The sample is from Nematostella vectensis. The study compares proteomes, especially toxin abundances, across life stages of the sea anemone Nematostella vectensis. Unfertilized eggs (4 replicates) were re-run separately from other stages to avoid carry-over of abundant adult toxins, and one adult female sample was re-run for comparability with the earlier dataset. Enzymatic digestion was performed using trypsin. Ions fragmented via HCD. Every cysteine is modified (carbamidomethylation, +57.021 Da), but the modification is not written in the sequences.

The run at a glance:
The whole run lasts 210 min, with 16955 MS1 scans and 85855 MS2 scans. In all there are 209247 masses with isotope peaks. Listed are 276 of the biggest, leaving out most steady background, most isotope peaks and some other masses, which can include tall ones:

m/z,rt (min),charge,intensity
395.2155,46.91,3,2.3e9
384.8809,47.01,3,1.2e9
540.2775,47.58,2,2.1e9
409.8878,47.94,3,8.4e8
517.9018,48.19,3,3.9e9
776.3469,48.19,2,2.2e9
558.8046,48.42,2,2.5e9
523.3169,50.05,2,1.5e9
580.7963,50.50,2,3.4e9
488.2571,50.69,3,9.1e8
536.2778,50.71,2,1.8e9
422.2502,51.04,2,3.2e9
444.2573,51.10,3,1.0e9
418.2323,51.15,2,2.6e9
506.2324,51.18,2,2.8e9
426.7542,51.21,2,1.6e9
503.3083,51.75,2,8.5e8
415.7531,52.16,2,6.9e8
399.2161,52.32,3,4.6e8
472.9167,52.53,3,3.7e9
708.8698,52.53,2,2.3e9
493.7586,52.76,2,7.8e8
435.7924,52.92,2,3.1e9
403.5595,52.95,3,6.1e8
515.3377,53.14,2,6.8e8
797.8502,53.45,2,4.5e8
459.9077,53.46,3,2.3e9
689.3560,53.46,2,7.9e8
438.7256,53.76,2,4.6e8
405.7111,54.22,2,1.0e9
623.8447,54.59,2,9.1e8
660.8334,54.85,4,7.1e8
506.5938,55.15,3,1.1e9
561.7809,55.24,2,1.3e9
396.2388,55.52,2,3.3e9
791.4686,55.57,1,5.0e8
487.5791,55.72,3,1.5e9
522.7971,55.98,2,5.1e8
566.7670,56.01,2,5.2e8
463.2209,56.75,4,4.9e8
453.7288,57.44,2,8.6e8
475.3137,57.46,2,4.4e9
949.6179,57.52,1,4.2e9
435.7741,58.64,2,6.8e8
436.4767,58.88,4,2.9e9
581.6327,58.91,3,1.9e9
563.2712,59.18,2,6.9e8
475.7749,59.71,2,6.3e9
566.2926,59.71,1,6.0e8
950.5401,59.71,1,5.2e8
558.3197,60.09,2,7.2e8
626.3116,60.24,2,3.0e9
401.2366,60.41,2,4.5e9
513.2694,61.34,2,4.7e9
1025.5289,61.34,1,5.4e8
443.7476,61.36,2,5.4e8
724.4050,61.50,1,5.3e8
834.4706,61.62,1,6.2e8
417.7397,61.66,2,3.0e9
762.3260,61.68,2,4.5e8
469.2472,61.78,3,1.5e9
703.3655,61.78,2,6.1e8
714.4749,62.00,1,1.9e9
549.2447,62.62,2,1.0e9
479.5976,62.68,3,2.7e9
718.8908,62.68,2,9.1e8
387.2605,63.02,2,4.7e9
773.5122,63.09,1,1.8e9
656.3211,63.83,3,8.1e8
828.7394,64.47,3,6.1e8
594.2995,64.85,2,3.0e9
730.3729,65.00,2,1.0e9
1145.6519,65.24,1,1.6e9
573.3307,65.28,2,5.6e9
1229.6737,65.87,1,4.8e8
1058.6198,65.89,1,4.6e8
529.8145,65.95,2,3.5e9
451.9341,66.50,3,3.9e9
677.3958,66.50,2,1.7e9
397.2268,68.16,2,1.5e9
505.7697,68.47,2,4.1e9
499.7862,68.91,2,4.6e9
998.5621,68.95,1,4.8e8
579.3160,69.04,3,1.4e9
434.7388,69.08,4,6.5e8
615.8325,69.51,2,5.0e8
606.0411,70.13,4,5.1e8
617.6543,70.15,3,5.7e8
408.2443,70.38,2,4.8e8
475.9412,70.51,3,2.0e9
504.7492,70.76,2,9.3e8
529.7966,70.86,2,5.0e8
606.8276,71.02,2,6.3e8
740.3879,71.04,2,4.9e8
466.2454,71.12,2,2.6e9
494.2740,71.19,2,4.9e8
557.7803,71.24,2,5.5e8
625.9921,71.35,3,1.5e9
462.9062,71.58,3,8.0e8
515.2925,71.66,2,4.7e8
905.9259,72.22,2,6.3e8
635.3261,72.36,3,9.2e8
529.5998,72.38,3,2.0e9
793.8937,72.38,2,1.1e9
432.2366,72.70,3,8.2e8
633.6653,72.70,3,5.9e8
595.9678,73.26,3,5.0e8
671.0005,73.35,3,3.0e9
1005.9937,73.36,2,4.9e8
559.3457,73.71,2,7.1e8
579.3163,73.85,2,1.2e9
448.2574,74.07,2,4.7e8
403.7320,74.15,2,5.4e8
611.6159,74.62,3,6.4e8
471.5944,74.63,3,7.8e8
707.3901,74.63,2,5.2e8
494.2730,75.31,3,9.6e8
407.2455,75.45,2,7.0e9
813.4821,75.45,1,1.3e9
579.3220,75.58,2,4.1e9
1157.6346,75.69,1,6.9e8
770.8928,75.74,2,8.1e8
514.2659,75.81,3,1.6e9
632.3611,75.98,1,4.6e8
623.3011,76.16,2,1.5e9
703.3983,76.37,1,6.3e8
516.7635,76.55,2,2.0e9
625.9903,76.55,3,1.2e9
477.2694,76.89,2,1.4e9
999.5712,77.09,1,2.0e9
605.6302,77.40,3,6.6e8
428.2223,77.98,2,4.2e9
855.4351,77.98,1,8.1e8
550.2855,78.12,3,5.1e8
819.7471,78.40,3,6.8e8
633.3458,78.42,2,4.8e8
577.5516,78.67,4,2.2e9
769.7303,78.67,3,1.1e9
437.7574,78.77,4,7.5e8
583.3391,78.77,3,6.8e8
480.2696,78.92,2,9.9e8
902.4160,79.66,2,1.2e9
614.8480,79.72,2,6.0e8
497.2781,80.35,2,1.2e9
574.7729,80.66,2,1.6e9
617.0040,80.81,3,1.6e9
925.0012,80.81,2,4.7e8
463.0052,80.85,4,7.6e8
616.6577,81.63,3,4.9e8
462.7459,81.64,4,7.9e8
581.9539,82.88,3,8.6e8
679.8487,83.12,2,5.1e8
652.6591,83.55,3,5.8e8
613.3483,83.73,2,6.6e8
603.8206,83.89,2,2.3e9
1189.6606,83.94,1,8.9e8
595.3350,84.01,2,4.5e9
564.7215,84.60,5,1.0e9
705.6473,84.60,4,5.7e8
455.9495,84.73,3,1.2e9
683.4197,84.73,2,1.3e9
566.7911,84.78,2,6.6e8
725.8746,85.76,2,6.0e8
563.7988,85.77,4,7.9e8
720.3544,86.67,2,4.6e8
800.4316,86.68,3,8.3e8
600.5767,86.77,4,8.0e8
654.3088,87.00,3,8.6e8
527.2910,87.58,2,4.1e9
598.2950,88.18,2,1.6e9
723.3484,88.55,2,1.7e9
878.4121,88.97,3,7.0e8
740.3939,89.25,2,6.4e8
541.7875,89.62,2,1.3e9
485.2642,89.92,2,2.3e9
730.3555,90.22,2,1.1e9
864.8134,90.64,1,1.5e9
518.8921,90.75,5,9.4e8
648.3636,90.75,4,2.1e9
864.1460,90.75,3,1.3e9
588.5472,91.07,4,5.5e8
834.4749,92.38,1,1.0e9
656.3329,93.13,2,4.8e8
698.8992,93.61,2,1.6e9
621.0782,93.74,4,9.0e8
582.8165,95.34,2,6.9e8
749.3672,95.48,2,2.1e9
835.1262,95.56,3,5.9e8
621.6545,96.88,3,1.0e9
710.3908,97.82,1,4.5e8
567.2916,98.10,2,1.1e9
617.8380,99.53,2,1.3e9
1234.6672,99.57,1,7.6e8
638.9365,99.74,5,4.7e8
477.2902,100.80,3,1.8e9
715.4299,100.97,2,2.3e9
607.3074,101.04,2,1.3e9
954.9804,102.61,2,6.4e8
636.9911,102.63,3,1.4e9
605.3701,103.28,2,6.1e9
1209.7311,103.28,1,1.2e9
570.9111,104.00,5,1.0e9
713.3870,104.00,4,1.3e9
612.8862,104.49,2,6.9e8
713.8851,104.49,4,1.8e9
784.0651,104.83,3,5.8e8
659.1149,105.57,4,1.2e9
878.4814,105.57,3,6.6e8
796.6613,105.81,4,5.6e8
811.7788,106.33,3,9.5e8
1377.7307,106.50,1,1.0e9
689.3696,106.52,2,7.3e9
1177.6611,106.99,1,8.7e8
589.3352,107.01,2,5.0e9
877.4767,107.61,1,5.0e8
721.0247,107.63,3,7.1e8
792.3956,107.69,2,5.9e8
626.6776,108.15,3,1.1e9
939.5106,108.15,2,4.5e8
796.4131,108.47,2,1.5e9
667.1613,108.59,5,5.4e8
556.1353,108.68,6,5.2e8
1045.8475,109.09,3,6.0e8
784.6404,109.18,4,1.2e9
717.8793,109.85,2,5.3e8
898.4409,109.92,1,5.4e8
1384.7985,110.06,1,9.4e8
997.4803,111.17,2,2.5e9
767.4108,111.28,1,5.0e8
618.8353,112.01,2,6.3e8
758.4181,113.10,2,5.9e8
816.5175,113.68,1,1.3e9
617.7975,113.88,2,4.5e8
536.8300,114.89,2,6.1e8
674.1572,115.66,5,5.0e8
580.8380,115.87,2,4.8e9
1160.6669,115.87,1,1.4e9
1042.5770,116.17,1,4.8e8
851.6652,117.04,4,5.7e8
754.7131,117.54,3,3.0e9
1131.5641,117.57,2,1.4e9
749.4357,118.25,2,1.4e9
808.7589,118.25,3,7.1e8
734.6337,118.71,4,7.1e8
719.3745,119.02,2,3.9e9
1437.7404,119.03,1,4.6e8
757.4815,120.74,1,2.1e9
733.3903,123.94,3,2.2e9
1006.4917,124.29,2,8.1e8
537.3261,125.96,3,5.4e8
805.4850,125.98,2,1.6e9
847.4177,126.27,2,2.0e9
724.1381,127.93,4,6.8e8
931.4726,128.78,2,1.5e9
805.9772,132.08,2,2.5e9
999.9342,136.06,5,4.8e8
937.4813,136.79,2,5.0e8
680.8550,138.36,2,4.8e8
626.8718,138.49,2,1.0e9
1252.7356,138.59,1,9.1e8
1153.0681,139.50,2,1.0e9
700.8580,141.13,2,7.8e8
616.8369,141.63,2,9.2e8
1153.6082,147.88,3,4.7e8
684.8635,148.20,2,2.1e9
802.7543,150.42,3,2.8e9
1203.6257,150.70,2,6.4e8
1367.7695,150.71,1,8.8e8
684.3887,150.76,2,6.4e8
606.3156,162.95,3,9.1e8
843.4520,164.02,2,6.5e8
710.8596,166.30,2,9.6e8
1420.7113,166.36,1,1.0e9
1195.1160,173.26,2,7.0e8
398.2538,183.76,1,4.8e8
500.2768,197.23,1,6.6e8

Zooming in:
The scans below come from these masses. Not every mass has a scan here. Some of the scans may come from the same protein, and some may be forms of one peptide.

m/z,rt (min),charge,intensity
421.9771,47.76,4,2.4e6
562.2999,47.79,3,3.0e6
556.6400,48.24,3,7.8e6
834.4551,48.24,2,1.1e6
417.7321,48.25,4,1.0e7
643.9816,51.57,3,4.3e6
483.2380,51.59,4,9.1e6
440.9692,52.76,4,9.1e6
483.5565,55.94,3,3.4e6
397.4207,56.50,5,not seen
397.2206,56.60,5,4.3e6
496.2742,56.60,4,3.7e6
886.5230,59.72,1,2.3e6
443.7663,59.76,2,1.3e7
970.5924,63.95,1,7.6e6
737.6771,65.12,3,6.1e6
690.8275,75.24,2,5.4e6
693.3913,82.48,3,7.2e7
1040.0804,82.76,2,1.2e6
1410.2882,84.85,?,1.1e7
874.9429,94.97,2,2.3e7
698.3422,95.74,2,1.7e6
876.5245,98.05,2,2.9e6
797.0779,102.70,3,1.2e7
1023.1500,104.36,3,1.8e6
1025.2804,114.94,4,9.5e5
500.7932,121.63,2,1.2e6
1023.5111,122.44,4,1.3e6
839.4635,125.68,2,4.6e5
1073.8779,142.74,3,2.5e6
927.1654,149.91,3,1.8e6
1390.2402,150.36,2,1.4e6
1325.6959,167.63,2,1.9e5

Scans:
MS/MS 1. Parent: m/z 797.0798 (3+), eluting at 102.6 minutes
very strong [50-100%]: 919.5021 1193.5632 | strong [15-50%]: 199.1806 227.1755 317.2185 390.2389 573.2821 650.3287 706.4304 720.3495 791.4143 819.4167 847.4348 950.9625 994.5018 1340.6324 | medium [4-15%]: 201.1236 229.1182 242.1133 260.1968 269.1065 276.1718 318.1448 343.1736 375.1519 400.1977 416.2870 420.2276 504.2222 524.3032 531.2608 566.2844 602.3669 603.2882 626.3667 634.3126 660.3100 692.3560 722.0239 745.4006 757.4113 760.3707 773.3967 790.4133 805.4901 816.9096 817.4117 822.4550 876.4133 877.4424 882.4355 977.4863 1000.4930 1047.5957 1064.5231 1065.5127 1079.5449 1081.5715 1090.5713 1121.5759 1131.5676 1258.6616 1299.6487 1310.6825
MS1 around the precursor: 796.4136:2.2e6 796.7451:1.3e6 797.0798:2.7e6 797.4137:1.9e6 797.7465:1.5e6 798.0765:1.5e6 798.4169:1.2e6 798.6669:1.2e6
Assignments: 260.1968 y2 +LK | 420.2276 y3 +C | 790.4133 y6 +QLE | 847.4348 y7 +G | 994.5018 y8 +F | 1131.5676 y9 +H | 566.2844 y9 2+ | 1299.6487 y11 +PA | 650.3287 y11 2+ | 760.3707 y13 2+ +GY | 816.9096 y14 2+ +L | 882.4355 y15 2+ +M | 950.9625 y16 2+ +H | 1000.4930 y17 2+ +V | 227.1755 b2 +LL | 390.2389 b3 +Y | 626.3667 b5 +VH | 757.4113 b6 +M | 1090.5713 b9 +LGY | 1258.6616 b11 +PA | 1065.5127 b18 2+ | 531.2608 y4-H2O | 199.1806 a2 | 318.1448 int. GYP | 400.1977 int. YVH | 817.4117 y14 2+ 13C
Leading candidate: LLYVHMLGYPAHFGQLECLK
Posterior probability: 99%

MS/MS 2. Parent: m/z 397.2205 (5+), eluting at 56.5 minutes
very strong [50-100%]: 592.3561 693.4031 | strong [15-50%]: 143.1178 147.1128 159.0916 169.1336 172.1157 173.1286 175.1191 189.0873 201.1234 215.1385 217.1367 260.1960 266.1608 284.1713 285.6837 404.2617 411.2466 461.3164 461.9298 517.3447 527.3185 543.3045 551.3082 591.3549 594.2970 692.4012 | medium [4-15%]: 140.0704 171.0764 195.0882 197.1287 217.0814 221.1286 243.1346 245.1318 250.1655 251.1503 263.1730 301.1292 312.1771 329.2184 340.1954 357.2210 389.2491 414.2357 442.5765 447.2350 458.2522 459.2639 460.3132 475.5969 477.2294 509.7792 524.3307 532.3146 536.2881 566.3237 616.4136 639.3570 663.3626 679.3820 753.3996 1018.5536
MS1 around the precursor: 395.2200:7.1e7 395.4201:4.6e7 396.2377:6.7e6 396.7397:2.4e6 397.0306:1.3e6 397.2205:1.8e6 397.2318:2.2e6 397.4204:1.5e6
Assignments: 175.1191 y1 +R | 312.1771 y2 +H | 411.2466 y3 +V | 524.3307 y4 +I | 639.3570 y5 +D | 753.3996 y6 +N | 1018.5536 y8 +HK | 509.7792 y8 2+ | 566.3237 y9 2+ +L | 663.3626 y11 2+ +GH | 442.5765 y11 3+ | 475.5969 y12 3+ +V | 245.1318 b2 +MI | 217.1367 a2
Leading candidate: MILEAVGHLHKNDIVHR
Posterior probability: 99%

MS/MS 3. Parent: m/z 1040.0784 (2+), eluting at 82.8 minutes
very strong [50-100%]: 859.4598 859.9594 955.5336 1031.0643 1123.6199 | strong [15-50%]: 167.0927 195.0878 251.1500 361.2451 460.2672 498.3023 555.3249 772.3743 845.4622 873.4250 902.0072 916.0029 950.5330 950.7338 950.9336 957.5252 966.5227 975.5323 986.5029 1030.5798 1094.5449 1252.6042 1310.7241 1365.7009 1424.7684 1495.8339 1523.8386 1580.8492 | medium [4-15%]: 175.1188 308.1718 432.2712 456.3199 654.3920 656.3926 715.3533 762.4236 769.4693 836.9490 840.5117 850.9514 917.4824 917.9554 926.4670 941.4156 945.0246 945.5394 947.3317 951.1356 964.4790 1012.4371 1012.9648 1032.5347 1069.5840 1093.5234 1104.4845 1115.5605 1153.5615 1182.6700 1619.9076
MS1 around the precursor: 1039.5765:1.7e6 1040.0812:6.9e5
Assignments: 361.2451 y3 +ITK | 498.3023 y4 +H | 555.3249 y5 +G | 654.3920 y6 +V | 1123.6199 y11 | 460.2672 b4 | 656.3926 b6 +PV | 769.4693 b7 +L | 840.5117 b8 +A | 955.5336 b9 +D | 1069.5840 b11 +GG | 1182.6700 b12 +I | 1310.7241 b13 +Q | 1424.7684 b14 +N | 1523.8386 b15 +V | 762.4236 b15 2+ | 1580.8492 b16 +G | 859.4598 b17 2+ +H | 916.0029 b18 2+ +I | 966.5227 b19 2+ +T | 850.9514 b17-NH3 2+ | 957.5252 b19-H2O 2+ | 432.2712 a4 | 1495.8339 a15 | 1030.5798 parent-H2O 2+ | 1031.0643 parent-NH3 2+ | 167.0927 int. GH-CO | 195.0878 int. GH | 251.1500 int. HI | 308.1718 int. GHI | 859.9594 b17 2+ 13C
Leading candidate: RFGVPVLADGGIQNVGHITK with an M+1 precursor
Posterior probability: 99%

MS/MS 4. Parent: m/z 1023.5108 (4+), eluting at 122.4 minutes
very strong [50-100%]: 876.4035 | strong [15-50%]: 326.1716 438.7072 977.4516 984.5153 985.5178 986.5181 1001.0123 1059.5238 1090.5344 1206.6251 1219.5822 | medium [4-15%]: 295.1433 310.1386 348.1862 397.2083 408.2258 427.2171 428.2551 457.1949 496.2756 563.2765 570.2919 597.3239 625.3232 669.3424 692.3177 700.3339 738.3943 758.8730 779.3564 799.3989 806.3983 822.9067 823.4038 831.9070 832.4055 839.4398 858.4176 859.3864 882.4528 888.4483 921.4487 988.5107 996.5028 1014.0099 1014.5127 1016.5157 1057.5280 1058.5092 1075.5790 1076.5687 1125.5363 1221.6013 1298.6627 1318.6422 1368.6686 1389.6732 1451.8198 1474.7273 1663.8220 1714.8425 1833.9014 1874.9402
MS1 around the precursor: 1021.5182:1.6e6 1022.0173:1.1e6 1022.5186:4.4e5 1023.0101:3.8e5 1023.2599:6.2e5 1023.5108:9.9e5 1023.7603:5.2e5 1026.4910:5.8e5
Assignments: 348.1862 y3 +NSK | 563.2765 y5 +SQ | 692.3177 y6 +E | 779.3564 y7 +S | 876.4035 y8 +P | 438.7072 y8 2+ | 977.4516 y9 +T | 1090.5344 y10 +I | 1219.5822 y11 +E | 1318.6422 y12 +V | 1389.6732 y13 +A | 1714.8425 y16 +PVE | 295.1433 b2 +FF | 408.2258 b3 +I | 1075.5790 b9 | 1206.6251 b10 +M | 831.9070 b14 2+ | 888.4483 b15 2+ +L | 1874.9402 b16 +V | 1059.5238 b18 2+ +NE | 859.3864 y8-NH3 | 758.8730 b13-NH3 2+ | 822.9067 b14-H2O 2+ | 326.1716 int. PVE | 397.2083 int. PVEA | 427.2171 int. TPVE | 457.1949 int. PETE | 496.2756 int. PVEAV | 669.3424 int. PETELV | 823.4038 b14-H2O 2+ 13C | 832.4055 b14 2+ 13C
Leading candidate: FFIVDKPVEMPETELVNEGVTPVEAVEITPSESQNSK with an M+2 precursor
Posterior probability: 95%

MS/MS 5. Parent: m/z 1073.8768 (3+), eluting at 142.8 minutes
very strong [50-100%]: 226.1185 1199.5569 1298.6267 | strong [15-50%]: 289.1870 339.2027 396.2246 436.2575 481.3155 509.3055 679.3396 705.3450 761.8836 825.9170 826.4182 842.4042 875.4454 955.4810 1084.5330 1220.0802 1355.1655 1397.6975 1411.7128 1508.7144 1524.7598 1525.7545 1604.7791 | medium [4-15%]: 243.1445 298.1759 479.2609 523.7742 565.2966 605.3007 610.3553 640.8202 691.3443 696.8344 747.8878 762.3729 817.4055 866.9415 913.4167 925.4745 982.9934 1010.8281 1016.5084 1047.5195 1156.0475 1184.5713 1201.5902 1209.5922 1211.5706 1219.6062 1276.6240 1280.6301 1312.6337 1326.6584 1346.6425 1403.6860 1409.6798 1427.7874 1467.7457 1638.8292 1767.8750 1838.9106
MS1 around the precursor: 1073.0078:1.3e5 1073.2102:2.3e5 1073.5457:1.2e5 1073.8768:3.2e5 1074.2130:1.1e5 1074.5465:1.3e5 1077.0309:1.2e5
Assignments: 289.1870 y3 +AAK | 436.2575 y4 +F | 565.2966 y5 +E | 679.3396 y6 +N | 842.4042 y7 +Y | 955.4810 y8 +I | 1084.5330 y9 +E | 1199.5569 y10 +D | 1298.6267 y11 +V | 1397.6975 y12 +V | 1525.7545 y13 +Q | 1638.8292 y14 +I | 1767.8750 y15 +E | 1838.9106 y16 +A | 1156.0475 y20 2+ | 1220.0802 y22 2+ +GA | 1276.6240 y23 2+ +L | 1524.7598 y28 2+ | 396.2246 b4 | 509.3055 b5 +L | 1280.6301 y11-H2O | 640.8202 y11-H2O 2+ | 1508.7144 y13-NH3 | 875.4454 y15-H2O 2+ | 1211.5706 y22-NH3 2+ | 1346.6425 y25-H2O 2+ | 1403.6860 y26-NH3 2+ | 481.3155 a5 | 226.1185 int. PQ | 339.2027 int. LPQ | 610.3553 int. PQLGTL
Leading candidate: GLPQLGTLGAGN[+0.9840]HYAEIQVVDEIYNEFAAK with an M+1 precursor
Posterior probability: 70%
Other possibilities: GLPQLGTLGAGNHYAEIQVVDEIYNEFAAK with an M+2 precursor (prob. 15%)
Deamidation and a 13C precursor both add about 1 Da.

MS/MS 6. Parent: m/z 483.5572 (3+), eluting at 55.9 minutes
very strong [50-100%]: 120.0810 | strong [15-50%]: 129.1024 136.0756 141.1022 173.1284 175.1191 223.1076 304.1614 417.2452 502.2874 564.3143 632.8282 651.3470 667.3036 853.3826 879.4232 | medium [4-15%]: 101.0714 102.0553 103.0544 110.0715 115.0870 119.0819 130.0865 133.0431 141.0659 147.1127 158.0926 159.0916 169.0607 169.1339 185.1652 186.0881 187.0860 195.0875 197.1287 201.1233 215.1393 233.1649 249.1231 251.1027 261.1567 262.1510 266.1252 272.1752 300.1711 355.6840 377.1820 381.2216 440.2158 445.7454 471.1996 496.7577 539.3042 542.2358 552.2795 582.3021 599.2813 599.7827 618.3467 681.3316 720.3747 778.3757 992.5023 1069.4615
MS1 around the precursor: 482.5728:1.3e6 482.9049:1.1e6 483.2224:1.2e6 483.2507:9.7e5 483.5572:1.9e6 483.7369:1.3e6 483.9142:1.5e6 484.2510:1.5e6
Assignments: 175.1191 y1 +R | 304.1614 y2 +E | 417.2452 y3 +L | 564.3143 y4 +F | 651.3470 y5 +S | 1069.4615 y8 +EEC | 599.2813 y9 2+ +K | 251.1027 b2 +SY | 158.0926 y1-NH3 | 223.1076 a2 | 102.0553 imm. E | 120.0810 imm. F | 133.0431 imm. C(cam) | 136.0756 imm. Y | 599.7827 y9 2+ 13C
Leading candidate: SYKEECSFLER with an M+1 precursor
Posterior probability: 99%

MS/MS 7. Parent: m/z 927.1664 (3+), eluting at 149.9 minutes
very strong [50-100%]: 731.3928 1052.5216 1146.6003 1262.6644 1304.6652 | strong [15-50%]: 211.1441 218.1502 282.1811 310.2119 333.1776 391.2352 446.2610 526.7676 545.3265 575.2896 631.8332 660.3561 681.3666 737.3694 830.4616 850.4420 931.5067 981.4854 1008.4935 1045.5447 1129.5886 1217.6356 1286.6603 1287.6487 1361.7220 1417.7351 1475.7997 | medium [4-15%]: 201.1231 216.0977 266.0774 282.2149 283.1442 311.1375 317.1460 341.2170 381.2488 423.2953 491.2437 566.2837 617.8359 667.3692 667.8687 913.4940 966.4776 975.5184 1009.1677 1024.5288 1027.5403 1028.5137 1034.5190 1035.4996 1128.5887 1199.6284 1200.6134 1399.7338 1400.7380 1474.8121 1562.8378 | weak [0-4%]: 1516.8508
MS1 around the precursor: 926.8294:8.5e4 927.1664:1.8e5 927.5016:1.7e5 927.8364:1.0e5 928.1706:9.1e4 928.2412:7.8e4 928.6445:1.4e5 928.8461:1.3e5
Assignments: 218.1502 y2 +AK | 333.1776 y3 +D | 446.2610 y4 +I | 545.3265 y5 +V | 660.3561 y6 +D | 731.3928 y7 +A | 830.4616 y8 +V | 931.5067 y9 +T | 1045.5447 y10 +N | 1146.6003 y11 +T | 1217.6356 y12 +A | 1304.6652 y13 +S | 1417.7351 y14 +L | 737.3694 b6 | 850.4420 b7 +I | 981.4854 b8 +M | 491.2437 b8 2+ | 1052.5216 b9 +A | 526.7676 b9 2+ | 575.2896 b10 2+ +P | 1262.6644 b11 +L | 631.8332 b11 2+ | 1361.7220 b12 +V | 681.3666 b12 2+ | 1474.8121 b13 +L | 201.1231 y2-NH3 | 913.4940 y9-H2O | 1027.5403 y10-H2O | 1028.5137 y10-NH3 | 1128.5887 y11-H2O | 1129.5886 y11-NH3 | 1199.6284 y12-H2O | 1200.6134 y12-NH3 | 1286.6603 y13-H2O | 1287.6487 y13-NH3 | 1399.7338 y14-H2O | 1400.7380 y14-NH3 | 1034.5190 b9-H2O | 1035.4996 b9-NH3 | 566.2837 b10-H2O 2+ | 1024.5288 a9 | 211.1441 int. PL | 216.0977 int. TN | 282.1811 int. APL | 310.2119 int. PLV | 317.1460 int. TNT | 381.2488 int. APLV | 423.2953 int. PLVL
Leading candidate: KFEQGFIMAPLVLSATNTVADVIDAK with an M+1 precursor
Posterior probability: 99%

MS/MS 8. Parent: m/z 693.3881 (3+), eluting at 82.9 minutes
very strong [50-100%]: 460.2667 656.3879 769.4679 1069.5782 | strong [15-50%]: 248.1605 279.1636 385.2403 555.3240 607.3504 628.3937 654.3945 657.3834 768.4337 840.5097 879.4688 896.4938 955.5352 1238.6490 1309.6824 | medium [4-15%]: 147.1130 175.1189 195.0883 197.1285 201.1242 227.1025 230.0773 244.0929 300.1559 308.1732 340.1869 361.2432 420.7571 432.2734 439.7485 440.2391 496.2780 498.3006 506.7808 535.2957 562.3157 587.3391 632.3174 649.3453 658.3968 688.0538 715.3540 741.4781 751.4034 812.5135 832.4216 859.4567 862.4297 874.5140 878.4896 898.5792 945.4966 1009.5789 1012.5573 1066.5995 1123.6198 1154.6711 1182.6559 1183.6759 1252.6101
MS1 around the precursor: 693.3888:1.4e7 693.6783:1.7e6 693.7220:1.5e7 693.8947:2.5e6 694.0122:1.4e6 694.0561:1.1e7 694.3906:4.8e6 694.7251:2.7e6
Assignments: 147.1130 y1 +K | 248.1605 y2 +T | 361.2432 y3 +I | 498.3006 y4 +H | 555.3240 y5 +G | 654.3945 y6 +V | 768.4337 y7 +N | 896.4938 y8 +Q | 1009.5789 y9 +I | 1066.5995 y10 +G | 1123.6198 y11 +G | 562.3157 y11 2+ | 1238.6490 y12 +D | 1309.6824 y13 +A | 460.2667 b4 | 279.1636 b5 2+ +P | 656.3879 b6 +V | 769.4679 b7 +L | 385.2403 b7 2+ | 840.5097 b8 +A | 420.7571 b8 2+ | 955.5352 b9 +D | 1012.5573 b10 +G | 506.7808 b10 2+ | 1069.5782 b11 +G | 535.2957 b11 2+ | 1182.6559 b12 +I | 859.4567 b17 2+ | 751.4034 y7-NH3 | 878.4896 y8-H2O | 879.4688 y8-NH3 | 439.7485 y8-H2O 2+ | 440.2391 y8-NH3 2+ | 432.2734 a4 | 628.3937 a6 | 741.4781 a7 | 812.5135 a8 | 1154.6711 a12 | 195.0883 int. GH | 197.1285 int. VP | 230.0773 int. DGG | 244.0929 int. ADG | 300.1559 int. LAD | 308.1732 int. GHI | 496.2780 int. PVLAD
Leading candidate: RFGVPVLADGGIQNVGHITK
Posterior probability: 99%

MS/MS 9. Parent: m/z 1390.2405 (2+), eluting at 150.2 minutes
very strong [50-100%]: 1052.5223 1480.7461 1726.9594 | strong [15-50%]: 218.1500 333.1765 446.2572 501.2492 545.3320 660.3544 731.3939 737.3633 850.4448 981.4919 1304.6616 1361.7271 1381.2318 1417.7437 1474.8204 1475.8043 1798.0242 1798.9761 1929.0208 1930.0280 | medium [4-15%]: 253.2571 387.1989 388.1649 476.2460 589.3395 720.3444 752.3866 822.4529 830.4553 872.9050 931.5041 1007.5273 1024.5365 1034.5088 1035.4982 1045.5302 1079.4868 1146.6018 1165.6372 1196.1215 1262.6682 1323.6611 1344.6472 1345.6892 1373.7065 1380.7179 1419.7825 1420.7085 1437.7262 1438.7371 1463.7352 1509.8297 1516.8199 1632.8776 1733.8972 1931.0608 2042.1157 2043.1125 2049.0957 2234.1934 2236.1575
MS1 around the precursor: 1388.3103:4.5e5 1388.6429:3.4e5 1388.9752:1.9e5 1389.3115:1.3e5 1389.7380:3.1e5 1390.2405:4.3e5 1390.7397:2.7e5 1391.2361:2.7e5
Assignments: 218.1500 y2 +AK | 333.1765 y3 +D | 446.2572 y4 +I | 545.3320 y5 +V | 660.3544 y6 +D | 731.3939 y7 +A | 830.4553 y8 +V | 931.5041 y9 +T | 1146.6018 y11 +TN | 1304.6616 y13 +SA | 1417.7437 y14 +L | 1516.8199 y15 +V | 1726.9594 y17 +PL | 1798.0242 y18 +A | 1929.0208 y19 +M | 2042.1157 y20 +I | 737.3633 b6 | 850.4448 b7 +I | 981.4919 b8 +M | 1052.5223 b9 +A | 1262.6682 b11 +PL | 1361.7271 b12 +V | 1474.8204 b13 +L | 1632.8776 b15 +SA | 1733.8972 b16 +T | 1024.5365 b19 2+ +NTV | 2234.1934 b21 +AD | 387.1989 b3-H2O | 720.3444 b6-NH3 | 1034.5088 b9-H2O | 1035.4982 b9-NH3 | 822.4529 a7 | 1380.7179 parent-H2O 2+ | 1381.2318 parent-NH3 2+ | 1930.0280 y19 13C | 2043.1125 y20 13C
Leading candidate: KFEQGFIMAPLVLSATNTVADVIDAK with an M+1 precursor
Posterior probability: 99%

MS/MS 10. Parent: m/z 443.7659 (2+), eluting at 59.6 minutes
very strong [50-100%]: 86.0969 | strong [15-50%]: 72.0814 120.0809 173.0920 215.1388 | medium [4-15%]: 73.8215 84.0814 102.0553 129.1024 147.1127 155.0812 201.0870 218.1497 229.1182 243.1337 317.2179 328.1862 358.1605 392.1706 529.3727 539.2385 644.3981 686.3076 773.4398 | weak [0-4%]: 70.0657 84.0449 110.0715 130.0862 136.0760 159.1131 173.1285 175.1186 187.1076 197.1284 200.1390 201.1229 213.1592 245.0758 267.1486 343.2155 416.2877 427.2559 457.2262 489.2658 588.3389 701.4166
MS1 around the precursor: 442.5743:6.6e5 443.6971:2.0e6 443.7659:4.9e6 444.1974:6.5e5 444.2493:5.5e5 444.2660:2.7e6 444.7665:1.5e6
Assignments: 147.1127 y1 +K | 218.1497 y2 +A | 317.2179 y3 +V | 416.2877 y4 +V | 529.3727 y5 +L | 644.3981 y6 +D | 773.4398 y7 +E | 243.1337 b2 +LE | 358.1605 b3 +D | 129.1024 y1-H2O | 130.0862 y1-NH3 | 200.1390 y2-H2O | 201.1229 y2-NH3 | 215.1388 a2 | 213.1592 int. LV | 229.1182 int. DL | 245.0758 int. ED | 328.1862 int. DLV | 427.2559 int. DLVV | 457.2262 int. EDLV | 72.0814 imm. V | 84.0449 imm. E-H2O | 84.0814 imm. K-NH3 | 86.0969 imm. L/I | 102.0553 imm. E
Leading candidate: LEDLVVAK
Posterior probability: 99%

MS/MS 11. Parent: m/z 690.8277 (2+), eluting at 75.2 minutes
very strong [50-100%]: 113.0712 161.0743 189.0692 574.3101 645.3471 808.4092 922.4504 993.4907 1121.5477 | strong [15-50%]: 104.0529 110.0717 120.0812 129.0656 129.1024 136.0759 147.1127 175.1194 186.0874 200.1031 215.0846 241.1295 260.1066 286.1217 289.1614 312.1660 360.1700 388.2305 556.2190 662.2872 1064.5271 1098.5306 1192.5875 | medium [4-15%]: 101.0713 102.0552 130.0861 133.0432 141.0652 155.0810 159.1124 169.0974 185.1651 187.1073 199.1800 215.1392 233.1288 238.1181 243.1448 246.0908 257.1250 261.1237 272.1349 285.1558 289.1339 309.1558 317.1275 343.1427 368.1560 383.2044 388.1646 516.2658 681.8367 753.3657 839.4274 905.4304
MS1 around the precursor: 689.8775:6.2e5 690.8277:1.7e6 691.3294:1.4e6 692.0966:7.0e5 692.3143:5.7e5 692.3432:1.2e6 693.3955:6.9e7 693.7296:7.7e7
Assignments: 175.1194 y1 +R | 289.1614 y2 +N | 388.2305 y3 +V | 574.3101 y4 +W | 645.3471 y5 +A | 808.4092 y6 +Y | 922.4504 y7 +N | 993.4907 y8 +A | 1064.5271 y9 +A | 1121.5477 y10 +G | 1192.5875 y11 +A | 189.0692 b2 +GM | 260.1066 b3 +A | 317.1275 b4 +G | 388.1646 b5 +A | 272.1349 y2-NH3 | 905.4304 y7-NH3 | 556.2190 b7-NH3 | 161.0743 a2 | 289.1339 a4 | 360.1700 a5 | 101.0713 int. AG-CO | 129.0656 int. AG | 186.0874 int. AN | 200.1031 int. AGA | 257.1250 int. AAN | 104.0529 imm. M | 136.0759 imm. Y
Leading candidate: GMAGAANYAWVNR
Posterior probability: 99%

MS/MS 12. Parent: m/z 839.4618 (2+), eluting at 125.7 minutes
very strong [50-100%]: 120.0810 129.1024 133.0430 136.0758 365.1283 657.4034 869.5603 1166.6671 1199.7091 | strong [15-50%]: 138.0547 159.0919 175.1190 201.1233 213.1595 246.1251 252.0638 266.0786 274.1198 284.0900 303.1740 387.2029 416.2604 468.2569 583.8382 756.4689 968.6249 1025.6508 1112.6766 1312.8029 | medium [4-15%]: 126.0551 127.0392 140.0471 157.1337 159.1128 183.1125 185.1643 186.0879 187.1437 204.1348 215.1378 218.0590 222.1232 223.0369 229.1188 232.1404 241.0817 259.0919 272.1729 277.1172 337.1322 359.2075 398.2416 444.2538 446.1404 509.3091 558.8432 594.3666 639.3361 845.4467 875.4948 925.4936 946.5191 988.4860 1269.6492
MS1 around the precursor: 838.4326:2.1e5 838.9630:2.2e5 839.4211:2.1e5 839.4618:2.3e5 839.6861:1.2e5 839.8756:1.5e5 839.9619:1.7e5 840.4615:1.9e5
Assignments: 175.1190 y1 +R | 232.1404 y2 +G | 303.1740 y3 +A | 416.2604 y4 +L | 657.4034 y7 +GAL | 756.4689 y8 +V | 869.5603 y9 +L | 968.6249 y10 +V | 1025.6508 y11 +G | 1112.6766 y12 +S | 1199.7091 y13 +S | 1312.8029 y14 +I | 365.1283 b3 +FGC | 337.1322 a3 | 183.1125 int. IS-H2O | 185.1643 int. VL-CO | 201.1233 int. IS | 213.1595 int. VL | 218.0590 int. GC | 246.1251 int. CI-CO | 274.1198 int. CI | 120.0810 imm. F | 133.0430 imm. C(cam)
Leading candidate: FGCISSGVLVGALLAGR with an M+1 precursor
Posterior probability: 99%

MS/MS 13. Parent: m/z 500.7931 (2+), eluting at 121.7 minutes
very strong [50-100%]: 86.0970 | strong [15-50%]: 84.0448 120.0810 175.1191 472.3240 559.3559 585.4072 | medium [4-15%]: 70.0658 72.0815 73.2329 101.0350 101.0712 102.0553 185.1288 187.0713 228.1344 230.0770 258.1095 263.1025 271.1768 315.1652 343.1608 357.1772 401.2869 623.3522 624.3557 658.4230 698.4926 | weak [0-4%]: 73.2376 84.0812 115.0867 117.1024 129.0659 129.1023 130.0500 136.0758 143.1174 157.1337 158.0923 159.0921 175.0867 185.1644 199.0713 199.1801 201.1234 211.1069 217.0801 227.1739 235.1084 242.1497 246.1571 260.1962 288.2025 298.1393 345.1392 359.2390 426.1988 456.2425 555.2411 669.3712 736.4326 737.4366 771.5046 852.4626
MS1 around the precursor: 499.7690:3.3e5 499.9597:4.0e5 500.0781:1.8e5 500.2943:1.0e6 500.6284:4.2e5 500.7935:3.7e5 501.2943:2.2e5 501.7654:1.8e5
Assignments: 175.1191 y1 +R | 246.1571 y2 +A | 359.2390 y3 +I | 472.3240 y4 +L | 559.3559 y5 +S | 658.4230 y6 +V | 771.5046 y7 +L | 101.0350 b1 +[+43.0058]-G | 230.0770 b2 +E | 343.1608 b3 +L | 158.0923 y1-NH3 | 271.1768 y5-H2O 2+ | 315.1652 a3 | 157.1337 int. IA-CO | 185.1288 int. IA | 199.1801 int. LI-CO | 201.1234 int. SL | 227.1739 int. LI | 72.0815 imm. V | 84.0448 imm. E-H2O | 86.0970 imm. L/I | 102.0553 imm. E
Leading candidate: [+43.0058]-GELVSLIAR
Posterior probability: 85%

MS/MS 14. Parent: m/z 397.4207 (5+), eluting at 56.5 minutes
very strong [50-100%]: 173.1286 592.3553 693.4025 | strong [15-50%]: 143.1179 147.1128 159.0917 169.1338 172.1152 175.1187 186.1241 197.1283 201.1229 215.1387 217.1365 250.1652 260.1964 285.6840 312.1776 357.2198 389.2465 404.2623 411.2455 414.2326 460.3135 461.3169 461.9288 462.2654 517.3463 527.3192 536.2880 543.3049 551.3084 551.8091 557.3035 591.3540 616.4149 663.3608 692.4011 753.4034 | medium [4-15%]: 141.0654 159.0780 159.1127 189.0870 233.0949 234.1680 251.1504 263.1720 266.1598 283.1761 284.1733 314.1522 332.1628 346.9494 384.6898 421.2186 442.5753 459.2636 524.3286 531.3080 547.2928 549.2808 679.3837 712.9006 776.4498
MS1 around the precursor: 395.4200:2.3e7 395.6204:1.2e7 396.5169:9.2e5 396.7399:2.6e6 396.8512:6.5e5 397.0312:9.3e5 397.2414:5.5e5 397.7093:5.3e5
Assignments: 175.1187 y1 +R | 312.1776 y2 +H | 411.2455 y3 +V | 524.3286 y4 +I | 753.4034 y6 +ND | 663.3608 y11 2+ | 442.5753 y11 3+ | 712.9006 y12 2+ +V | 217.1365 a2
Leading candidate: MILEAVGHLHKNDIVHR with an M+1 precursor
Posterior probability: 90%

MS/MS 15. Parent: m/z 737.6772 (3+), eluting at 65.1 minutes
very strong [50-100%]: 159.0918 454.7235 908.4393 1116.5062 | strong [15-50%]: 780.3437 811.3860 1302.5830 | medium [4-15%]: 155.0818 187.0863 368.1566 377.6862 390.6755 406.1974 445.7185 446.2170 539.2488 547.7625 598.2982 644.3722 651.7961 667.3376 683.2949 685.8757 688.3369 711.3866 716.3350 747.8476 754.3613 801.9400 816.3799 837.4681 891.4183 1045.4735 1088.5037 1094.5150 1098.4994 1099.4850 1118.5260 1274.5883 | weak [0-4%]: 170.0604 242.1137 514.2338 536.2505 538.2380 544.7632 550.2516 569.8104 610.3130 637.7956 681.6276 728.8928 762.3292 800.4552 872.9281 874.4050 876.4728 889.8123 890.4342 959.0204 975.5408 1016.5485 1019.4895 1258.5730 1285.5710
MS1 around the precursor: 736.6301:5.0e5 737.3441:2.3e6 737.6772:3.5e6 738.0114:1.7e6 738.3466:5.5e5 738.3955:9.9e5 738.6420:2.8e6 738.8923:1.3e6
Assignments: -
Leading candidate: unassigned

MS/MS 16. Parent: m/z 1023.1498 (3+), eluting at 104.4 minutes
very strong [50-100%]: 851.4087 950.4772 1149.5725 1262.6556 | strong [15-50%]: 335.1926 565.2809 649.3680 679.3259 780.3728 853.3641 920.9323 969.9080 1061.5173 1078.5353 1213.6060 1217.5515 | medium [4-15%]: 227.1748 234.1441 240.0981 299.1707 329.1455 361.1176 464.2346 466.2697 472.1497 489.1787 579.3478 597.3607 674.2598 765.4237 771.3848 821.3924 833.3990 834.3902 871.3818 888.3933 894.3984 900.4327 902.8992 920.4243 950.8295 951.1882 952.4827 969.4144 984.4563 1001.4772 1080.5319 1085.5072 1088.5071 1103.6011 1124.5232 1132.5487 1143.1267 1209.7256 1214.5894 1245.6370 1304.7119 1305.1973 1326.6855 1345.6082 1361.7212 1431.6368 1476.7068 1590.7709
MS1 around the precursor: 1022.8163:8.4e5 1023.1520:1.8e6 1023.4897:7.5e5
Assignments: 234.1441 y2 +SK | 335.1926 y3 +T | 464.2346 y4 +E | 565.2809 y5 +T | 679.3259 y6 +N | 780.3728 y7 +T | 851.4087 y8 +A | 950.4772 y9 +V | 1078.5353 y10 +Q | 1149.5725 y11 +A | 1262.6556 y12 +L | 1361.7212 y13 +V | 227.1748 b2 +IL | 771.3848 b7 | 900.4327 b8 +E | 1001.4772 b9 +T | 1088.5071 b10 +S | 1217.5515 b11 +E | 1345.6082 b12 +Q | 853.3641 b15 2+ +MND | 902.8992 b16 2+ +V | 833.3990 y8-H2O | 834.3902 y8-NH3 | 1061.5173 y10-NH3 | 1132.5487 y11-NH3 | 1245.6370 y12-NH3 | 984.4563 b9-NH3 | 299.1707 int. AQV | 329.1455 int. NDV | 361.1176 int. MND | 489.1787 int. QMND
Leading candidate: ILGKDDEETSEQMNDVLAQVATNTETSK with an M+1 precursor
Posterior probability: 90%

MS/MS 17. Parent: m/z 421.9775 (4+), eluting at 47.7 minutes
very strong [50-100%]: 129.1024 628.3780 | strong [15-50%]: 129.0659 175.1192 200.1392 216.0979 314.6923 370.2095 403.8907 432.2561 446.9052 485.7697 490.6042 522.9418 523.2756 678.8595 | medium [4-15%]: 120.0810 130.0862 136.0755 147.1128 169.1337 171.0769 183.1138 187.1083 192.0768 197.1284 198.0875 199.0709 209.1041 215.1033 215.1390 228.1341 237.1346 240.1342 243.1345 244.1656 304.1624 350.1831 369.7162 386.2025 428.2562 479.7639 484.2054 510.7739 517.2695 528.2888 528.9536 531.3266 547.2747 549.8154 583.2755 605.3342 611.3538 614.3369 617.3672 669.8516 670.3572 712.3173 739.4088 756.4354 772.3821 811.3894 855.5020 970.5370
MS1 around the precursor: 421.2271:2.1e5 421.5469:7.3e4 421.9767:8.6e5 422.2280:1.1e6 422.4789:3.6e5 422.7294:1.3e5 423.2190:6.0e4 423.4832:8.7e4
Assignments: 175.1192 y1 +R | 304.1624 y2 +E | 432.2561 y3 +K | 531.3266 y4 +V | 628.3780 y5 +P | 314.6923 y5 2+ | 756.4354 y6 +Q | 855.5020 y7 +V | 428.2562 y7 2+ | 970.5370 y8 +D | 485.7697 y8 2+ | 549.8154 y9 2+ +K | 614.3369 y10 2+ +E | 678.8595 y11 2+ +E | 490.6042 y12 3+ +L | 216.0979 b2 +TN | 611.3538 y5-NH3 | 739.4088 y6-NH3 | 369.7162 y6-H2O 2+ | 370.2095 y6-NH3 2+ | 605.3342 y10-H2O 2+ | 669.8516 y11-H2O 2+ | 198.0875 b2-H2O | 199.0709 b2-NH3 | 169.1337 int. PV-CO | 187.1083 int. DV-CO | 197.1284 int. PV | 200.1392 int. NL-CO | 215.1033 int. DV | 215.1390 int. LE-CO | 228.1341 int. NL | 243.1345 int. LE | 670.3572 y11-H2O 2+ 13C
Leading candidate: TNLEEKDVQPVKER
Posterior probability: 99%

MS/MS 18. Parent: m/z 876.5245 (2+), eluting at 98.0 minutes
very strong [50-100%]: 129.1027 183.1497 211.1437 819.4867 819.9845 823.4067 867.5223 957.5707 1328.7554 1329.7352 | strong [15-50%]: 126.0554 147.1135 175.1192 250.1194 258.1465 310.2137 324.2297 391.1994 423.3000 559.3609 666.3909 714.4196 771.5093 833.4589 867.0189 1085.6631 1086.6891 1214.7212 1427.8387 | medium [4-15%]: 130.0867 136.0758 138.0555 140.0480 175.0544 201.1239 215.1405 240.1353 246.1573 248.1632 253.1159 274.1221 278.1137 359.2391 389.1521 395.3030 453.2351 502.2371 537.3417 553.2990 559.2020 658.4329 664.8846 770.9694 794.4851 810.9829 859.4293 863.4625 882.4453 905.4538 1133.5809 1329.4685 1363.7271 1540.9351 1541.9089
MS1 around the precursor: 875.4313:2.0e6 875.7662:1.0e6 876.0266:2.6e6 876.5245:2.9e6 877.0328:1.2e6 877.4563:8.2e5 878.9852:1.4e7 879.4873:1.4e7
Assignments: 175.1192 y1 +R | 246.1573 y2 +A | 359.2391 y3 +I | 559.3609 y5 +SL | 658.4329 y6 +V | 771.5093 y7 +L | 957.5707 y9 +GE | 1085.6631 y10 +K | 1214.7212 y11 +E | 1328.7554 y12 +N | 664.8846 y12 2+ | 1427.8387 y13 +V | 714.4196 y13 2+ | 1540.9351 y14 +I | 770.9694 y14 2+ | 819.4867 y15 2+ +P | 211.1437 b2 +LP | 324.2297 b3 +I | 423.3000 b4 +V | 537.3417 b5 +N | 666.3909 b6 +E | 794.4851 b7 +K | 810.9829 y15-NH3 2+ | 183.1497 a2 | 395.3030 a4 | 867.0189 parent-H2O 2+ | 867.5223 parent-NH3 2+ | 201.1239 int. SL | 240.1353 int. EK-H2O | 258.1465 int. EK | 310.2137 int. PIV | 553.2990 int. PIVNE | 819.9845 y15 2+ 13C
Leading candidate: LPIVNEKGELVSLIAR with an M+1 precursor
Posterior probability: 99%

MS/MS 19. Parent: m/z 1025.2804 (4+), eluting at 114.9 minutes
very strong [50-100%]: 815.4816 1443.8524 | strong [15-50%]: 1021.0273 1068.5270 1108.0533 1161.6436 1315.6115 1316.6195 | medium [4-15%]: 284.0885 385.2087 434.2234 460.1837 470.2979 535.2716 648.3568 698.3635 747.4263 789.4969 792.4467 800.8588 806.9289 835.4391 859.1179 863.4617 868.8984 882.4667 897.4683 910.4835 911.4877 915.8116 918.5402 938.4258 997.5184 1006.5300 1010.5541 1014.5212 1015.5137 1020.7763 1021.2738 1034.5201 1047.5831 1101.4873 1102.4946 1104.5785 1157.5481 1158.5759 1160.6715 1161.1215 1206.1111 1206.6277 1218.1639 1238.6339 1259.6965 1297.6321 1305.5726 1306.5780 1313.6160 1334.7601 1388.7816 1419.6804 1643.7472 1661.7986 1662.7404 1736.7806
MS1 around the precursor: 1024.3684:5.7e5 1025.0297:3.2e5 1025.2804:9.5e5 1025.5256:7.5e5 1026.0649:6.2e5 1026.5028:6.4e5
Assignments: 434.2234 y4 | 535.2716 y5 +T | 648.3568 y6 +L | 747.4263 y7 +V | 910.4835 y8 +Y | 997.5184 y9 +S | 1157.5481 y10 +C | 1315.6115 y12 +GT | 897.4683 b8 | 1010.5541 b9 +I | 806.9289 b14 2+ | 863.4617 b15 2+ +L | 1006.5300 b18 2+ +TGQ | 1104.5785 b20 2+ +PV | 1161.1215 b21 2+ +L | 1643.7472 y16-H2O | 911.4877 y8 13C | 1316.6195 y12 13C
Leading candidate: AFPPHHPLIPVDYQLTGQPVLIGGTMGTCSYVLTGTEK with an M+3 precursor
Posterior probability: 90%

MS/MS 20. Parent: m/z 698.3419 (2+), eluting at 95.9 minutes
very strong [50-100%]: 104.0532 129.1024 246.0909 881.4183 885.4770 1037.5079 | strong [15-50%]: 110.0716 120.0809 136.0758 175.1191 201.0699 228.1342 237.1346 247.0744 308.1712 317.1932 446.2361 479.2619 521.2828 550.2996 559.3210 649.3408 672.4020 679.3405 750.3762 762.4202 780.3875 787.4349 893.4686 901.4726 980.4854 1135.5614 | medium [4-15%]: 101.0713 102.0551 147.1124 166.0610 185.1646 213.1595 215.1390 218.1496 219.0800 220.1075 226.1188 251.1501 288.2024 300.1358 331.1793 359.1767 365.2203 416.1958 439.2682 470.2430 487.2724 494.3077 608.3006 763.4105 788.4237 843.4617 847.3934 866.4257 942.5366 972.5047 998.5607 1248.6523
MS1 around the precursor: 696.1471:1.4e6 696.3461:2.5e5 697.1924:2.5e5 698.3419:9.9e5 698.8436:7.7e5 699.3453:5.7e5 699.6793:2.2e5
Assignments: 147.1124 y1 +K | 218.1496 y2 +A | 365.2203 y3 +F | 479.2619 y4 +N | 608.3006 y5 +E | 679.3405 y6 +A | 750.3762 y7 +A | 881.4183 y8 +M | 980.4854 y9 +V | 1037.5079 y10 +G | 246.0909 b3 +GGM | 359.1767 b4 +L | 416.1958 b5 +G | 129.1024 y1-H2O | 331.1793 a4 | 102.0551 imm. E | 104.0532 imm. M | 120.0809 imm. F
Leading candidate: GGMLGVMAAENFAK
Posterior probability: 99%

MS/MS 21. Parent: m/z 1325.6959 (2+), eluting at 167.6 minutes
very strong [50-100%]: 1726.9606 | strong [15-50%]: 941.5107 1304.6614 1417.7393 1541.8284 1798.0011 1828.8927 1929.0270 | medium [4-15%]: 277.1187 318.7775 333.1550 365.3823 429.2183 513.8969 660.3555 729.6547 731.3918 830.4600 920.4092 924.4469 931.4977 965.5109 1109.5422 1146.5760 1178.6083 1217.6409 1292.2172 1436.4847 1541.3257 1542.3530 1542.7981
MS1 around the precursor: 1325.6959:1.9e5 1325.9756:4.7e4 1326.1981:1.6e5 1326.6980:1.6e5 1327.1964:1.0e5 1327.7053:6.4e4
Assignments: 660.3555 y6 | 731.3918 y7 +A | 830.4600 y8 +V | 931.4977 y9 +T | 1217.6409 y12 +ATN | 1304.6614 y13 +S | 1417.7393 y14 +L | 1726.9606 y17 +PLV | 1798.0011 y18 +A | 1929.0270 y19 +M | 277.1187 b2 +FE | 333.1550 int. QGF
Leading candidate: FEQGFIMAPLVLSATNTVADVIDAK
Posterior probability: 90%

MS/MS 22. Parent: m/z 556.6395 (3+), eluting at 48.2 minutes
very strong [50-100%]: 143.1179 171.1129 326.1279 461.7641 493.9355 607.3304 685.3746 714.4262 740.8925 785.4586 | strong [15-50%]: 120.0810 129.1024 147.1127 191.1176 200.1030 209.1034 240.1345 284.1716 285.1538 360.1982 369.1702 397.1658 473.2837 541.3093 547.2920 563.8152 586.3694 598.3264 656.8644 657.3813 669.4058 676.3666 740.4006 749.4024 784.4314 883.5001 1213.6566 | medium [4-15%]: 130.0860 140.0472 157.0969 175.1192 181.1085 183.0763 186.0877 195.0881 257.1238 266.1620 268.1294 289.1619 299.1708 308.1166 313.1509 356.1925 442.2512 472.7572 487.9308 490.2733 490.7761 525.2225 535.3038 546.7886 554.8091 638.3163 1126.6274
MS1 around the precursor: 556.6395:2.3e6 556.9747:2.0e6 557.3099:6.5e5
Assignments: 147.1127 y1 +K | 284.1716 y2 +H | 541.3093 y5 +GSI | 669.4058 y6 +K | 784.4314 y7 +D | 883.5001 y8 +V | 442.2512 y8 2+ | 535.3038 y10 2+ +SV | 1126.6274 y11 +G | 563.8152 y11 2+ | 1213.6566 y12 +S | 607.3304 y12 2+ | 656.8644 y13 2+ +V | 685.3746 y14 2+ +G | 749.4024 y15 2+ +Q | 171.1129 b2 +VA | 299.1708 b3 +Q | 356.1925 b4 +G | 129.1024 y1-H2O | 130.0860 y1-NH3 | 266.1620 y2-H2O | 554.8091 y11-H2O 2+ | 598.3264 y12-H2O 2+ | 676.3666 y14-H2O 2+ | 740.4006 y15-H2O 2+ | 740.8925 y15-NH3 2+ | 143.1179 a2 | 157.0969 int. GV | 186.0877 int. QG | 200.1030 int. AQ | 257.1238 int. AQG | 285.1538 int. QGV
Leading candidate: VAQGVSGSVVDKGSIHK
Posterior probability: 99%

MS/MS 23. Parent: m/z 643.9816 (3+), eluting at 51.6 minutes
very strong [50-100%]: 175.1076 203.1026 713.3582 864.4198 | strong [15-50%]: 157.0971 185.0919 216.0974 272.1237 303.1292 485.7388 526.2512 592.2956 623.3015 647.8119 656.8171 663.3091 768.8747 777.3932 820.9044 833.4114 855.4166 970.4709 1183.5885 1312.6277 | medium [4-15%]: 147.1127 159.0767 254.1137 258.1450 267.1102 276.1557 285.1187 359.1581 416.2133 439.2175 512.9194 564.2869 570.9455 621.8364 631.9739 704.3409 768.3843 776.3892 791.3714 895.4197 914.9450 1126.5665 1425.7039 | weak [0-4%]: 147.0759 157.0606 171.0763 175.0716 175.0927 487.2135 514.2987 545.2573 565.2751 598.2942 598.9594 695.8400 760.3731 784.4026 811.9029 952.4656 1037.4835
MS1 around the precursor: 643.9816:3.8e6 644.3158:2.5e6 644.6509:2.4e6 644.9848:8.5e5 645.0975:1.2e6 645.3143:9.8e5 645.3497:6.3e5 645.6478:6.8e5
Assignments: 147.1127 y1 +K | 276.1557 y2 +E | 439.2175 y3 +Y | 526.2512 y4 +S | 663.3091 y5 +H | 776.3892 y6 +L | 833.4114 y7 +G | 970.4709 y8 +H | 485.7388 y8 2+ | 1126.5665 y10 +GV | 1183.5885 y11 +G | 592.2956 y11 2+ | 1312.6277 y12 +E | 656.8171 y12 2+ | 1425.7039 y13 +I | 713.3582 y13 2+ | 777.3932 y14 2+ +Q | 820.9044 y15 2+ +S | 864.4198 y16 2+ +S | 914.9450 y17 2+ +T | 203.1026 b2 +TT | 258.1450 y2-H2O | 952.4656 y8-H2O | 647.8119 y12-H2O 2+ | 768.3843 y14-H2O 2+ | 768.8747 y14-NH3 2+ | 811.9029 y15-H2O 2+ | 855.4166 y16-H2O 2+ | 185.0919 b2-H2O | 272.1237 b3-H2O | 359.1581 b4-H2O | 487.2135 b5-H2O | 175.1076 a2 | 147.0759 int. SS-CO | 157.0606 int. SS-H2O | 157.0971 int. GV | 175.0716 int. SS | 216.0974 int. SQ | 285.1187 int. SSQ-H2O | 303.1292 int. SSQ | 416.2133 int. SSQI
Leading candidate: TTSSQIEGGVHGLHSYEK
Posterior probability: 99%

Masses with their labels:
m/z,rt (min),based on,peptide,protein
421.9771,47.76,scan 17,TNLEEKDVQPVKER,v1g198406
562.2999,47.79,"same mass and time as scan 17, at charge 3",TNLEEKDVQPVKER,v1g198406
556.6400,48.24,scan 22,VAQGVSGSVVDKGSIHK,Inosine-5'-monophosphate dehydrogenase (A7RG06)
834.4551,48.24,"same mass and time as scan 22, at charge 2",VAQGVSGSVVDKGSIHK,Inosine-5'-monophosphate dehydrogenase (A7RG06)
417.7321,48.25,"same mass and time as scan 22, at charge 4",VAQGVSGSVVDKGSIHK,Inosine-5'-monophosphate dehydrogenase (A7RG06)
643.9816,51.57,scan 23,TTSSQIEGGVHGLHSYEK,Inosine-5'-monophosphate dehydrogenase (A7RG06)
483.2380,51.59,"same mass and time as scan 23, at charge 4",TTSSQIEGGVHGLHSYEK,Inosine-5'-monophosphate dehydrogenase (A7RG06)
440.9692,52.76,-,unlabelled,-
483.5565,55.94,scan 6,SYKEECSFLER with an M+1 precursor,v1g198406
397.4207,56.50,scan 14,MILEAVGHLHKNDIVHR with an M+1 precursor,Calcium/calmodulin-dependent protein kinase type IV (A7S1X1)
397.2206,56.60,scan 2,MILEAVGHLHKNDIVHR,Calcium/calmodulin-dependent protein kinase type IV (A7S1X1)
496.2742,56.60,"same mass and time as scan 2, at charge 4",MILEAVGHLHKNDIVHR,Calcium/calmodulin-dependent protein kinase type IV (A7S1X1)
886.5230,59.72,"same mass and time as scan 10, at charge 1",LEDLVVAK,Inosine-5'-monophosphate dehydrogenase (A7RG06)
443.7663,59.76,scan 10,LEDLVVAK,Inosine-5'-monophosphate dehydrogenase (A7RG06)
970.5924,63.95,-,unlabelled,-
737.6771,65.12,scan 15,unlabelled,-
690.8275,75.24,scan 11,GMAGAANYAWVNR,v1g198406
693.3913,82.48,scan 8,RFGVPVLADGGIQNVGHITK,Inosine-5'-monophosphate dehydrogenase (A7RG06)
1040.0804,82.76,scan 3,RFGVPVLADGGIQNVGHITK with an M+1 precursor,Inosine-5'-monophosphate dehydrogenase (A7RG06)
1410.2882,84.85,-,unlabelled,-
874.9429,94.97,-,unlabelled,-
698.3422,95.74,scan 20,GGMLGVMAAENFAK,Calcium/calmodulin-dependent protein kinase type IV (A7S1X1)
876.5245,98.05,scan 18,LPIVNEKGELVSLIAR with an M+1 precursor,Inosine-5'-monophosphate dehydrogenase (A7RG06)
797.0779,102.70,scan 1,LLYVHMLGYPAHFGQLECLK,Clathrin/coatomer adaptor adaptin-like N-terminal domain-containing protein (A7S2T7)
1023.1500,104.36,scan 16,ILGKDDEETSEQMNDVLAQVATNTETSK with an M+1 precursor,Clathrin/coatomer adaptor adaptin-like N-terminal domain-containing protein (A7S2T7)
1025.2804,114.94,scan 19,AFPPHHPLIPVDYQLTGQPVLIGGTMGTCSYVLTGTEK with an M+3 precursor,v1g198406
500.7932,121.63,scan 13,[+43.0058]-GELVSLIAR,Inosine-5'-monophosphate dehydrogenase (A7RG06)
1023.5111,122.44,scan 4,FFIVDKPVEMPETELVNEGVTPVEAVEITPSESQNSK with an M+2 precursor,MICOS complex subunit (A7SCI9)
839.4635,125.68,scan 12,FGCISSGVLVGALLAGR with an M+1 precursor,MICOS complex subunit (A7SCI9)
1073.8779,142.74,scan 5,GLPQLGTLGAGN[+0.9840]HYAEIQVVDEIYNEFAAK with an M+1 precursor (uncertain),v1g198406
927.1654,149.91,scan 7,KFEQGFIMAPLVLSATNTVADVIDAK with an M+1 precursor,Inosine-5'-monophosphate dehydrogenase (A7RG06)
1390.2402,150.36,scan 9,KFEQGFIMAPLVLSATNTVADVIDAK with an M+1 precursor,Inosine-5'-monophosphate dehydrogenase (A7RG06)
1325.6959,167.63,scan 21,FEQGFIMAPLVLSATNTVADVIDAK,Inosine-5'-monophosphate dehydrogenase (A7RG06)

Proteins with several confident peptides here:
- Scans 1 and 16: 2 peptides of Clathrin/coatomer adaptor adaptin-like N-terminal domain-containing protein (NEMVEDRAFT_v1g102295, A7S2T7). These scans cover residues 53-72 and 255-282 of its 617 residues.
- Scans 2, 14 and 20: 2 peptides of Calcium/calmodulin-dependent protein kinase type IV (NEMVEDRAFT_v1g184645, A7S1X1). These scans cover residues 119-135 and 299-312 of its 318 residues.
- Scans 3, 7, 8, 9, 10, 13, 18, 21, 22 and 23: 8 peptides of Inosine-5'-monophosphate dehydrogenase (NEMVEDRAFT_v1g177384, A7RG06). These scans cover residues 109-134, 182-189, 209-224, 356-375, 439-455 and 494-511 of its 514 residues.
- Scans 4 and 12: 2 peptides of MICOS complex subunit (NEMVEDRAFT_v1g210155, A7SCI9). These scans cover residues 115-131 and 209-245 of its 336 residues.
- Scans 5, 6, 11, 17 and 19: 5 peptides of RNA-splicing ligase RtcB homolog (v1g198406, A7RKF6). These scans cover residues 4-14, 129-142, 215-244, 309-321 and 380-417 of its 505 residues.